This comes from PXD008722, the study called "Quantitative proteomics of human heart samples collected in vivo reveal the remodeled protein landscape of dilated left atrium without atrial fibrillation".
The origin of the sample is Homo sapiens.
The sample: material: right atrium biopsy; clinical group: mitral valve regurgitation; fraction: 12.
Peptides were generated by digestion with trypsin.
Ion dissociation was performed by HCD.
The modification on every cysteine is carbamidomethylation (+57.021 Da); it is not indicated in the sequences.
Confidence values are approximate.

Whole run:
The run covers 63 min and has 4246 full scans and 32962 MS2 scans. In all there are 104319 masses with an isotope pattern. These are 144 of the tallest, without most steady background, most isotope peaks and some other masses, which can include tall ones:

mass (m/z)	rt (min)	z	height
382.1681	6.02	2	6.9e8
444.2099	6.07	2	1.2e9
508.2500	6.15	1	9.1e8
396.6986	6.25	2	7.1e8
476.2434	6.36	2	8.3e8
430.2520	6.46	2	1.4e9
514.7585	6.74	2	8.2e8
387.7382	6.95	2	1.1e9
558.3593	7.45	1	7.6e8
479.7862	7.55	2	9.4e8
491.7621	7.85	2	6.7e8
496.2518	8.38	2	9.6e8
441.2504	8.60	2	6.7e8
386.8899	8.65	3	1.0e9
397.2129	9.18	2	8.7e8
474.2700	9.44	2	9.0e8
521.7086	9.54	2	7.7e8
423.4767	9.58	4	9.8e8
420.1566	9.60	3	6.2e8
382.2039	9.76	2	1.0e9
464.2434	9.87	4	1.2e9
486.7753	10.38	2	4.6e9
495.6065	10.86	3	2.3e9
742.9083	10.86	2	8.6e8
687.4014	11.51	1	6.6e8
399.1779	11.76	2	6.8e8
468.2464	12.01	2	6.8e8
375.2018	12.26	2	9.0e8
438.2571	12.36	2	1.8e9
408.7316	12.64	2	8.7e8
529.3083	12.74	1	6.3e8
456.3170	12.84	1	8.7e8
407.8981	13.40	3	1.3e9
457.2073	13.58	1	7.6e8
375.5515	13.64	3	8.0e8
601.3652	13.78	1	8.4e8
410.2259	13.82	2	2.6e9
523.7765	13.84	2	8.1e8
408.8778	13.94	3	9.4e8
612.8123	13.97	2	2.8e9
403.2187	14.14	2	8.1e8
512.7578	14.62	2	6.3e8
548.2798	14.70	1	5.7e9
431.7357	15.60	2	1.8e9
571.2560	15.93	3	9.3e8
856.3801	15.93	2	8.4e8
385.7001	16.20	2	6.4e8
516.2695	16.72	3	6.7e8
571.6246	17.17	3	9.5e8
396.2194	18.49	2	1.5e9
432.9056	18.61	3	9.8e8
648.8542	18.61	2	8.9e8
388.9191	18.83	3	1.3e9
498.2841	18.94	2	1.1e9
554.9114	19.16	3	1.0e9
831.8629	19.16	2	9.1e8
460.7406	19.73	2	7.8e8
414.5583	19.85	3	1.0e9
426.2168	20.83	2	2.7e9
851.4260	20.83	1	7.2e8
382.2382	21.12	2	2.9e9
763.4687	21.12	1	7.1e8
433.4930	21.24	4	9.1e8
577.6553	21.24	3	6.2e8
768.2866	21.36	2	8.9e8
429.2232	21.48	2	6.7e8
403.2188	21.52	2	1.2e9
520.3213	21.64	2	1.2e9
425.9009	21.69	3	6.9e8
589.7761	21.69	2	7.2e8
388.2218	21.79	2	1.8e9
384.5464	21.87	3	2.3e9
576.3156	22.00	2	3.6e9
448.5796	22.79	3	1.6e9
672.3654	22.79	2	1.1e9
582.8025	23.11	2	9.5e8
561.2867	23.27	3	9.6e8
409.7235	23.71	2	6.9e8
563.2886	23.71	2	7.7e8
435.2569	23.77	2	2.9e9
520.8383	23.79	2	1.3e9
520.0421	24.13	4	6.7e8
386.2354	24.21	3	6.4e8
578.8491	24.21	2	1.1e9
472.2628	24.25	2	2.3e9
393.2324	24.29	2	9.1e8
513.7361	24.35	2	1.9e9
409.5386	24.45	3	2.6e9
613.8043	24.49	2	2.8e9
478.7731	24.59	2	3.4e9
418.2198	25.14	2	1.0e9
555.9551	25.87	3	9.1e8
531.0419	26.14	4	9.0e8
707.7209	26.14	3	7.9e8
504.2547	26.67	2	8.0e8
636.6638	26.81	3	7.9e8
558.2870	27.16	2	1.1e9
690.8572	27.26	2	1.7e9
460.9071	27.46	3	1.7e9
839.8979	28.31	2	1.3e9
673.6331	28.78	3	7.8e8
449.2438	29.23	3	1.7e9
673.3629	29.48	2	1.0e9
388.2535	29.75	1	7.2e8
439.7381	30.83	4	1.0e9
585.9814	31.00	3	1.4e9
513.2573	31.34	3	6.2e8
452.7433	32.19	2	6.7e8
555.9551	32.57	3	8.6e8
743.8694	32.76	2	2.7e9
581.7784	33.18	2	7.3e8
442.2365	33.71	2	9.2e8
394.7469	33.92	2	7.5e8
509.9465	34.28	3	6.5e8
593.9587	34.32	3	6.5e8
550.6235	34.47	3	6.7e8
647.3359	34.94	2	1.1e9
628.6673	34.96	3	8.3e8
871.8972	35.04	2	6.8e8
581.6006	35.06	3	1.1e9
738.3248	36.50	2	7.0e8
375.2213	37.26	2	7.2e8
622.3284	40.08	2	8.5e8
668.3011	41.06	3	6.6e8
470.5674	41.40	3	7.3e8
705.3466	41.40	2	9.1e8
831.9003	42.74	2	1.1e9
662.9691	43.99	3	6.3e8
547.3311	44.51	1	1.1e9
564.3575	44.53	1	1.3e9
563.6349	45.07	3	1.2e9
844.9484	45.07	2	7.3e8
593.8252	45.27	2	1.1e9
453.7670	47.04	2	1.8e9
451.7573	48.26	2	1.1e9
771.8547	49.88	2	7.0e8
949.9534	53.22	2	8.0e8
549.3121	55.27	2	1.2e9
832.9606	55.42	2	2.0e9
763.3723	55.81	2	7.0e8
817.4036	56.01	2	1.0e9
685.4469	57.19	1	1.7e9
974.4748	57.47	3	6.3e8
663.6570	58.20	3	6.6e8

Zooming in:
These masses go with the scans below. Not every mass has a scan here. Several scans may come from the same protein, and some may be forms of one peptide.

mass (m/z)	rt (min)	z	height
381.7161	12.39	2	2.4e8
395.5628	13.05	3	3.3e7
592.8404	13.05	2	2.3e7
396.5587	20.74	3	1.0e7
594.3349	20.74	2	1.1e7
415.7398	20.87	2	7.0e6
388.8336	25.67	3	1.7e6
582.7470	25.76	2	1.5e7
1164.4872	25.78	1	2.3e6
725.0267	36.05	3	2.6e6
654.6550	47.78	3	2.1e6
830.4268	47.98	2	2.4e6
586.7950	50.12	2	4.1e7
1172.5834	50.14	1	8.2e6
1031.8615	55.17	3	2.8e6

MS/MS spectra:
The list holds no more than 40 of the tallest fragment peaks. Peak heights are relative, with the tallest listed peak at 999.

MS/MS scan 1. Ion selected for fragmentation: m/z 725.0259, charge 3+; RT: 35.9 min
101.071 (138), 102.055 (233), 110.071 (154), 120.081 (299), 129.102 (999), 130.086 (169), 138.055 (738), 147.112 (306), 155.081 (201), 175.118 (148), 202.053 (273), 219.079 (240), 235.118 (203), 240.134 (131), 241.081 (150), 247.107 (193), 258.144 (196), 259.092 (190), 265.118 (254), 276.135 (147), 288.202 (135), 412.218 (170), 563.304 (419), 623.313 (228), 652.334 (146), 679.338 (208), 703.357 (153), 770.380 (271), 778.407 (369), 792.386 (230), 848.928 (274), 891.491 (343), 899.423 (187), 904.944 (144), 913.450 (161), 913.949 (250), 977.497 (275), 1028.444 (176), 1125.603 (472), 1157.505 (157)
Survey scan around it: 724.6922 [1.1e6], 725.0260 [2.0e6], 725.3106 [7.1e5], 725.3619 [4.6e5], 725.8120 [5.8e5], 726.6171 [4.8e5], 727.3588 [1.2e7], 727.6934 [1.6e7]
Fragment assignments:
ion	m/z
y1 +K	147.112
y5	679.338
y6 +V	778.407
y7 +L	891.491
y9 +PH	1125.603
y9^2+	563.304
y13^2+	792.386
y14^2+ +L	848.928
y15^2+ +E	913.450
y16^2+ +K	977.497
b2 +AM(ox)	219.079
y1-H2O	129.102
y1-NH3	130.086
y2-NH3	258.144
y15-NH3^2+	904.944
b2-CH4SO	155.081
b4-CH4SO	412.218
parent-CH4SO^3+	703.357
int. PH	235.118
int. EE-H2O	241.081
int. EE	259.092
int. M(ox)K	276.135
Q immonium	101.071
E immonium	102.055
H immonium	110.071
F immonium	120.081
y15^2+ isotope	913.949
Best candidate: AM(ox)KELAEEEPHLVEQFQK picked at isotope +1 - 0.99

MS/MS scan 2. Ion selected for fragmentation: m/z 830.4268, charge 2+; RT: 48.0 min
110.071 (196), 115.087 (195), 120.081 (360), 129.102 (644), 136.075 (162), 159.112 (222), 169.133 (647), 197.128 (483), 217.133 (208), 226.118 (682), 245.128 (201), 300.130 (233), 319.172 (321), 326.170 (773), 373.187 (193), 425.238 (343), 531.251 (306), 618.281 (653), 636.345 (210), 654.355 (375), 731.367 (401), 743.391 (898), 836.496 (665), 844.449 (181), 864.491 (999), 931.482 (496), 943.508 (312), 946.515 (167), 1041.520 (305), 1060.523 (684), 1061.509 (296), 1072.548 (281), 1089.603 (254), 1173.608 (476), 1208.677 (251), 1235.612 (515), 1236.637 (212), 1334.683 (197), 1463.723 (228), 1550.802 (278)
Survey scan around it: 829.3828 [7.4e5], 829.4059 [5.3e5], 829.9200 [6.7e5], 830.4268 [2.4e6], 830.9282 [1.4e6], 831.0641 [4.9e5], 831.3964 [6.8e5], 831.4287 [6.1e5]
Fragment assignments:
ion	m/z
y6	743.391
y8 +SL	943.508
y9 +E	1072.548
y10 +Y	1235.612
y11 +V	1334.683
y12 +E	1463.723
b2 +PV	197.128
b3 +E	326.170
b4 +V	425.238
y1-H2O	129.102
a2	169.133
Y immonium	136.075
Best candidate: PVEVYESLPEELQK - 0.90

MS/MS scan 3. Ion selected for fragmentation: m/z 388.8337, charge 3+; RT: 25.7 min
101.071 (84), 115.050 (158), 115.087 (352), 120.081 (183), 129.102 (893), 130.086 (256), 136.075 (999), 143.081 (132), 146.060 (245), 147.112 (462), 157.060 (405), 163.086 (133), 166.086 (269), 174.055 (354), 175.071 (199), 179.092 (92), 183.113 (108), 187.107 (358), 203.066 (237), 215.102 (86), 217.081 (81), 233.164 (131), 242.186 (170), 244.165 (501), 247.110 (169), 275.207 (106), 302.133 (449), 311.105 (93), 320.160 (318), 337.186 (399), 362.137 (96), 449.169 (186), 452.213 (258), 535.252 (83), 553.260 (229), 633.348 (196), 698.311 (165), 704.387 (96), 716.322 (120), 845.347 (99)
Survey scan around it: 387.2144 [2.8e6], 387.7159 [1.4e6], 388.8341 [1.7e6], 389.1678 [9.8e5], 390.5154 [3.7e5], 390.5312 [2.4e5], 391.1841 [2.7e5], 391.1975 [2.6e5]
Fragment assignments:
ion	m/z
y1 +K	147.112
y2 +W(kyn)	337.186
y3 +D	452.213
y4 +T	553.260
y5 +Y	716.322
b2 +SD	203.066
b3 +V	302.133
b4 +M(ox)	449.169
y1-H2O	129.102
y1-NH3	130.086
y2-NH3	320.160
y4-H2O	535.252
y5-H2O	698.311
y6-H2O	845.347
a2	175.071
int. DV-CO	187.107
int. DV	215.102
int. TD	217.081
int. VM(ox)	247.110
int. M(ox)Y	311.105
int. DVM(ox)	362.137
Y immonium	136.075
Best candidate: SDVM(ox)YTDW(kyn)K - 0.90

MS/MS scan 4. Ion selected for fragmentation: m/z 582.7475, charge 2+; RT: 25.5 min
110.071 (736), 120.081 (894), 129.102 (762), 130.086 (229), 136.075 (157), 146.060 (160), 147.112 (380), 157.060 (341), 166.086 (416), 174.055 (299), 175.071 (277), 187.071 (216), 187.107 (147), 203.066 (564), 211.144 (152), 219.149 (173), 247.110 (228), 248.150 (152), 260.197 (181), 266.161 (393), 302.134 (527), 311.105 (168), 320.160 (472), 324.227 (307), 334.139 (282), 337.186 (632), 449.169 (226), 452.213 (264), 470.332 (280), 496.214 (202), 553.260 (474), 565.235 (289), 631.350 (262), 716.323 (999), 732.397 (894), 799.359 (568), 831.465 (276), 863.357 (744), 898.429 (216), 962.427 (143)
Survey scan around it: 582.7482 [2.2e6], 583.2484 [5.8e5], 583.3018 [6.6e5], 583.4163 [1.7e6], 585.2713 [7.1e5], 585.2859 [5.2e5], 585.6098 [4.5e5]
Same neutral mass as scan 3, in a different charge state and at about the same time. Recurring here: that scan's b2, b3, b4, y1, y2, y3, y4 and y5.
Fragment assignments:
ion	m/z
y1 +K	147.112
y2 +W(kyn)	337.186
y3 +D	452.213
y4 +T	553.260
y5 +Y	716.323
y6 +M(ox)	863.357
y7 +V	962.427
b2 +SD	203.066
b3 +V	302.134
b4 +M(ox)	449.169
y1-H2O	129.102
y1-NH3	130.086
y2-NH3	320.160
y6-CH4SO	799.359
y7-CH4SO	898.429
a2	175.071
int. VM(ox)	247.110
int. M(ox)Y	311.105
Y immonium	136.075
Best candidate: SDVM(ox)YTDW(kyn)K - 0.90

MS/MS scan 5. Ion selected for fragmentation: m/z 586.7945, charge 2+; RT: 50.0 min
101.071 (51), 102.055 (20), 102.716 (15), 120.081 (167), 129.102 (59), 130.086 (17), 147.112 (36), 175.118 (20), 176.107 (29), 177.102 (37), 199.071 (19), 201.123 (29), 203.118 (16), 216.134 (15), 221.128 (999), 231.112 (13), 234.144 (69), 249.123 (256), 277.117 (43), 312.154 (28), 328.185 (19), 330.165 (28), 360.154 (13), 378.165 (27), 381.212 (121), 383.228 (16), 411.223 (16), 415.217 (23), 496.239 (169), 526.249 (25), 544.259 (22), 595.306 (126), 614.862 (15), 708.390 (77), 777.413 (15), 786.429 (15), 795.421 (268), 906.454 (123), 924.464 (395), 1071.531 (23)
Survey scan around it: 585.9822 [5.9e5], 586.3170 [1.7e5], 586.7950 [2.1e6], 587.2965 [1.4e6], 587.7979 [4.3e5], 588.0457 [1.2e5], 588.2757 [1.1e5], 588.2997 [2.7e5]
Fragment assignments:
ion	m/z
y1 +K	147.112
y2 +S	234.144
y3 +F	381.212
y4 +D	496.239
y5 +V	595.306
y6 +L	708.390
y7 +S	795.421
y8 +E	924.464
y9 +F	1071.531
b2 +TF	249.123
b3 +E	378.165
y1-H2O	129.102
y1-NH3	130.086
y2-H2O	216.134
y7-H2O	777.413
y8-H2O	906.454
b2-H2O	231.112
b3-H2O	360.154
a2	221.128
int. SL	201.123
int. FE	277.117
int. ESL-H2O	312.154
int. LVD	328.185
int. ESL	330.165
int. SLVD	415.217
E immonium	102.055
F immonium	120.081
Best candidate: TFESLVDFSK - 0.99

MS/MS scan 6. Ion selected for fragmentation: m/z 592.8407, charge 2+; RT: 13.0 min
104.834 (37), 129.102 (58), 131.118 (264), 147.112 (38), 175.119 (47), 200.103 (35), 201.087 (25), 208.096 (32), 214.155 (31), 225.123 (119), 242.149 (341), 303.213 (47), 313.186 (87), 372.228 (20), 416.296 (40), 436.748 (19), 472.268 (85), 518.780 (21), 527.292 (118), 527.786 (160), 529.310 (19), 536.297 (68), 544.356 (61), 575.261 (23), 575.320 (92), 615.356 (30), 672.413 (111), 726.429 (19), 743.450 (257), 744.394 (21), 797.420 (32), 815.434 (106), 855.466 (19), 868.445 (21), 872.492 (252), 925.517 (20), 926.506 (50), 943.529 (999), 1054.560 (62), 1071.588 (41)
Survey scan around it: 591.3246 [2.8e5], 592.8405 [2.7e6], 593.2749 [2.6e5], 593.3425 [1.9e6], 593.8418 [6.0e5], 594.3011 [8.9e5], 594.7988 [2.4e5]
Fragment assignments:
ion	m/z
y1 +K	147.112
y2 +R	303.213
y3 +L	416.296
y4 +Q	544.356
y5 +Q	672.413
y6 +A	743.450
y6^2+	372.228
y7 +E	872.492
y7^2+	436.748
y8 +A	943.529
y8^2+	472.268
y9 +Q	1071.588
y9^2+	536.297
b2 +LQ	242.149
b3 +A	313.186
y1-H2O	129.102
y6-NH3	726.429
y7-NH3	855.466
y8-H2O	925.517
y8-NH3	926.506
y9-NH3	1054.560
y9-H2O^2+	527.292
y9-NH3^2+	527.786
b2-NH3	225.123
a2	214.155
int. QA	200.103
int. AE	201.087
Best candidate: LQAEAQQLRK - 0.99

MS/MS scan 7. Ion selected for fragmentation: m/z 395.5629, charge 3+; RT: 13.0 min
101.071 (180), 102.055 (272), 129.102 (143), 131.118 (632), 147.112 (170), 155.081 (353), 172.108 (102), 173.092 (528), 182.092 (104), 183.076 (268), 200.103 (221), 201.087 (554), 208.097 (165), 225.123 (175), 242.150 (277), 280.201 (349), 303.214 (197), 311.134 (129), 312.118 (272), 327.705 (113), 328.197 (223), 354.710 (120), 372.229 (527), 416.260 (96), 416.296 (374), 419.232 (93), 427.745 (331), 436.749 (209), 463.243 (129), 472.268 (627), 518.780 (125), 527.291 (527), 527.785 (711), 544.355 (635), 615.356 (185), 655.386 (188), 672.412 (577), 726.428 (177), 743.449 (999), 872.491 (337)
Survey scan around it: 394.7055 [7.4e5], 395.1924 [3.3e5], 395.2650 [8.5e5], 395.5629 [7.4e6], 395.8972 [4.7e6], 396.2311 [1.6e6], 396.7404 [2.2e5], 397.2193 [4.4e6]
Same neutral mass as scan 6, in a different charge state and at about the same time. The peaks in common include scan 6's y3, y4, y5, y6, y6^2+, y7, y7^2+ and y8^2+.
Fragment assignments:
ion	m/z
y1 +K	147.112
y2 +R	303.214
y3 +L	416.296
y4 +Q	544.355
y5 +Q	672.412
y6 +A	743.449
y6^2+	372.229
y7 +E	872.491
y7^2+	436.749
y8^2+ +A	472.268
b2 +LQ	242.150
y1-H2O	129.102
y5-NH3	655.386
y5-NH3^2+	328.197
y6-NH3	726.428
y7-H2O^2+	427.745
y9-H2O^2+	527.291
y9-NH3^2+	527.785
b2-NH3	225.123
int. QA-CO	172.108
int. AE-CO	173.092
int. AE-H2O	183.076
int. QA	200.103
int. AE	201.087
Q immonium	101.071
E immonium	102.055
Best candidate: LQAEAQQLRK - 0.99

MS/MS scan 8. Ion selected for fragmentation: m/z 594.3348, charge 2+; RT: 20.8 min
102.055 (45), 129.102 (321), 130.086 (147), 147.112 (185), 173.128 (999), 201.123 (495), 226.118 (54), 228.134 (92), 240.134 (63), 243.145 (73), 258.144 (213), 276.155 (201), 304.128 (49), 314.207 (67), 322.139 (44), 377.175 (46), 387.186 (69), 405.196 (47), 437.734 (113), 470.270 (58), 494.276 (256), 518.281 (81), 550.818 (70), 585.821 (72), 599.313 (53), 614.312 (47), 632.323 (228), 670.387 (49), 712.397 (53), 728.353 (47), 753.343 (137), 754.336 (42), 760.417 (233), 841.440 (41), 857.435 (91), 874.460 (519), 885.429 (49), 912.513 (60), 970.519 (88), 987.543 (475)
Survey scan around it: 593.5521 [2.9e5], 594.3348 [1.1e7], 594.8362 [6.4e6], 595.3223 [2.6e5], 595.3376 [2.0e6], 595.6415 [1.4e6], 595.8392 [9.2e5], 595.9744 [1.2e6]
Fragment assignments:
ion	m/z
y1 +K	147.112
y2 +E	276.155
y3 +E	405.196
y4 +L	518.281
y5 +N	632.323
y6 +K	760.417
y7 +N	874.460
y7^2+	437.734
y8 +L	987.543
y8^2+	494.276
y9^2+ +L	550.818
b2 +SL	201.123
b3 +L	314.207
b6 +NKN	670.387
b8 +LE	912.513
y1-H2O	129.102
y1-NH3	130.086
y2-H2O	258.144
y3-H2O	387.186
y5-H2O	614.312
y7-NH3	857.435
y8-NH3	970.519
a2	173.128
parent-NH3^2+	585.821
int. LN	228.134
int. NK	243.145
int. LNKN	470.270
E immonium	102.055
Best candidate: SLLNKNLEEK - 0.99

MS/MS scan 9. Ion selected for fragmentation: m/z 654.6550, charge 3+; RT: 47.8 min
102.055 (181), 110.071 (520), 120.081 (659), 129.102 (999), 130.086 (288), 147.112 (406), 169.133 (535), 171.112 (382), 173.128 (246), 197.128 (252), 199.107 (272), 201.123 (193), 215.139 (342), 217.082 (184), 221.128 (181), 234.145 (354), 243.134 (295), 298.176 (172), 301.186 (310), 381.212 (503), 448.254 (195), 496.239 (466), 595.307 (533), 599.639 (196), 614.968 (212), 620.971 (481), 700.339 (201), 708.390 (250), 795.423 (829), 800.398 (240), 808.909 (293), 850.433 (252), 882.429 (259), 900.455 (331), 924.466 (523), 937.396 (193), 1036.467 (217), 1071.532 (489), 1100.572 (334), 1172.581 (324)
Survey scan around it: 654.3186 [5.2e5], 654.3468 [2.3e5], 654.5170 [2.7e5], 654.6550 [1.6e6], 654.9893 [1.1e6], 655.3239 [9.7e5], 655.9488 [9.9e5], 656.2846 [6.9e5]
Relative to scan 5, this peptide measures about 789.37 Da heavier. The peaks in common include scan 5's y2, y3, y4, y5, y6, y7, y8 and y9.
Fragment assignments:
ion	m/z
y1 +K	147.112
y2 +S	234.145
y3 +F	381.212
y4 +D	496.239
y5 +V	595.307
y6 +L	708.390
y7 +S	795.423
y8 +E	924.466
y9 +F	1071.532
y10 +T	1172.581
y14^2+	808.909
y15^2+ +M(ox)	882.429
y16^3+ +P	620.971
b2 +TP	199.107
y1-H2O	129.102
y1-NH3	130.086
y14-NH3^2+	800.398
y15-CH4SO^2+	850.433
a2	171.112
int. SL-CO	173.128
int. SL	201.123
int. ES	217.082
E immonium	102.055
F immonium	120.081
Best candidate: TPM(ox)TSQKTFESLVDFSK - 0.99

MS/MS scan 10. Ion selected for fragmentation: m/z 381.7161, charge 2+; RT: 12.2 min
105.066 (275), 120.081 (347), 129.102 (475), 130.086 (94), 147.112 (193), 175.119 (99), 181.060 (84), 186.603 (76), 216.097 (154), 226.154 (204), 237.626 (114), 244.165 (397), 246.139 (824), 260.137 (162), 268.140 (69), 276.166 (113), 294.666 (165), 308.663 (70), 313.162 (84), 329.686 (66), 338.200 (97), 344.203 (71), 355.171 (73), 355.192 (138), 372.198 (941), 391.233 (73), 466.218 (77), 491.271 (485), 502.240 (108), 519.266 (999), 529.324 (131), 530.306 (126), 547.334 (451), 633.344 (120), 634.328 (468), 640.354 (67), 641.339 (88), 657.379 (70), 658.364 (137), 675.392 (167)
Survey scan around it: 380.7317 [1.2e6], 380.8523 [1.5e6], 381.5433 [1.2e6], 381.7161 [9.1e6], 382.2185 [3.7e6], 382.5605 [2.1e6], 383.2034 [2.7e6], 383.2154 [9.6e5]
Fragment assignments: -
Best candidate: no reliable match

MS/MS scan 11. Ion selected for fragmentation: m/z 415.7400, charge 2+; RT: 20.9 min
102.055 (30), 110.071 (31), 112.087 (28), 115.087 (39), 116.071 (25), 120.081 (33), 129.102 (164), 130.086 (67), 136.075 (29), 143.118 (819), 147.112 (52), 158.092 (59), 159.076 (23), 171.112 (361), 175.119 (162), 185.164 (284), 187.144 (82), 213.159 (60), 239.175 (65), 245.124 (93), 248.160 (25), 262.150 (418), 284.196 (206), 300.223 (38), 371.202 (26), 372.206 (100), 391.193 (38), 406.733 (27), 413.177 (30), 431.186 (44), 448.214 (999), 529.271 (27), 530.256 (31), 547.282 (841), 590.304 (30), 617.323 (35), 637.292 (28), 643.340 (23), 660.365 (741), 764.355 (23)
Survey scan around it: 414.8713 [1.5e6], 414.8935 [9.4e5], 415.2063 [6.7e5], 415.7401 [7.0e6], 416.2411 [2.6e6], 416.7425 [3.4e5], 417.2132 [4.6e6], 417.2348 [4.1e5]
Fragment assignments:
ion	m/z
y1 +R	175.119
y2 +S	262.150
y3 +E	391.193
y4 +G	448.214
y5 +V	547.282
y6 +L	660.365
b2 +GI	171.112
b3 +L	284.196
y1-NH3	158.092
y2-NH3	245.124
y4-NH3	431.186
y5-H2O	529.271
y5-NH3	530.256
y6-NH3	643.340
a2	143.118
parent-H2O^2+	406.733
int. LV-CO	185.164
int. LV	213.159
E immonium	102.055
R-NH3 immonium	112.087
Best candidate: GILVGESR - 0.99

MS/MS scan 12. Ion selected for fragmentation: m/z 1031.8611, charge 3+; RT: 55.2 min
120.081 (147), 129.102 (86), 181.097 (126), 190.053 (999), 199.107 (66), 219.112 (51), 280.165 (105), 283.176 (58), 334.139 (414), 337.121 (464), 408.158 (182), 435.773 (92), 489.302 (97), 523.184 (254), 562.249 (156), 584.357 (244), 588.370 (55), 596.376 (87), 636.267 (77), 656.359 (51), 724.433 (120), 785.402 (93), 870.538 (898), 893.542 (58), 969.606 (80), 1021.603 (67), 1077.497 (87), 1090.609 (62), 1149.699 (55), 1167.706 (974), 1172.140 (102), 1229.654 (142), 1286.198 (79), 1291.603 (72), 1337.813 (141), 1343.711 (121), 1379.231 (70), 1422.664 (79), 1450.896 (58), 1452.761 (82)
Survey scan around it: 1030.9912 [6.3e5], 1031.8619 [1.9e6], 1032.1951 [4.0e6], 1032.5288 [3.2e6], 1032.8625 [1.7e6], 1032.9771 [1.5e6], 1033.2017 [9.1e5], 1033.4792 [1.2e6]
Fragment assignments:
ion	m/z
y4	489.302
y5 +V	588.370
y8 +PGK	870.538
y8^2+	435.773
y9 +V	969.606
y11 +PT	1167.706
y11^2+	584.357
y13 +GI	1337.813
y14 +L	1450.896
y20^2+	1090.609
y21^2+ +Y	1172.140
y22^2+ +D	1229.654
y23^2+ +L	1286.198
y24^2+ +D	1343.711
y25^2+ +A	1379.231
y26^2+ +F	1452.761
b1 +(ac)-M(ox)	190.053
b2 +F	337.121
b3 +A	408.158
b4 +D	523.184
b5 +L	636.267
y1-H2O	129.102
y11-H2O	1149.699
int. PT-H2O	181.097
int. PT	199.107
int. FA	219.112
int. PGK	283.176
int. FAD	334.139
int. PGKVTL	596.376
F immonium	120.081
Best candidate: (ac)-M(ox)FADLDYDIEEDKLGIPTVPGKVTLQK - 0.99

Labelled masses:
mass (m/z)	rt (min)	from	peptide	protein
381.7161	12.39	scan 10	unassigned	-
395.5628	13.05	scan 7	LQAEAQQLRK	CDC37
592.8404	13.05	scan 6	LQAEAQQLRK	CDC37
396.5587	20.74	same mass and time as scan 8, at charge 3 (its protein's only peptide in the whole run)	SLLNKNLEEK	MLIP (or a close relative) (rests on one peptide)
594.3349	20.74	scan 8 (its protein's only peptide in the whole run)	SLLNKNLEEK	MLIP (or a close relative) (rests on one peptide)
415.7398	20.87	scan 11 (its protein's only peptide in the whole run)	GILVGESR	AKAP7 (rests on one peptide)
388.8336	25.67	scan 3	SDVM(ox)YTDW(kyn)K	ORM2
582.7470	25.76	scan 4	SDVM(ox)YTDW(kyn)K	ORM2
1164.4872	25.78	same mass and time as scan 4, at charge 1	SDVM(ox)YTDW(kyn)K	ORM2
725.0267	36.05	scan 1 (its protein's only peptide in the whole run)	AM(ox)KELAEEEPHLVEQFQK picked at isotope +1	PEX19 (rests on one peptide)
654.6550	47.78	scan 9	TPM(ox)TSQKTFESLVDFSK	HADH
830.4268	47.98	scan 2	PVEVYESLPEELQK	CDC37
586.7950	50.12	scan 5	TFESLVDFSK	HADH
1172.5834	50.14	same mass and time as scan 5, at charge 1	TFESLVDFSK	HADH
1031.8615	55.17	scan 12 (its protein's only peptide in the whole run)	(ac)-M(ox)FADLDYDIEEDKLGIPTVPGKVTLQK	PICK1 (rests on one peptide)

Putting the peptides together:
- Scans 2, 6 and 7: 2 peptides of Hsp90 co-chaperone Cdc37 (CDC37, Q16543). These scans cover residues 84-93 and 294-307 of its 378 residues.
- Scans 5 and 9: 2 peptides of Hydroxyacyl-coenzyme A dehydrogenase, mitochondrial (HADH, Q16836). These scans cover residues 186-202 of its 314 residues.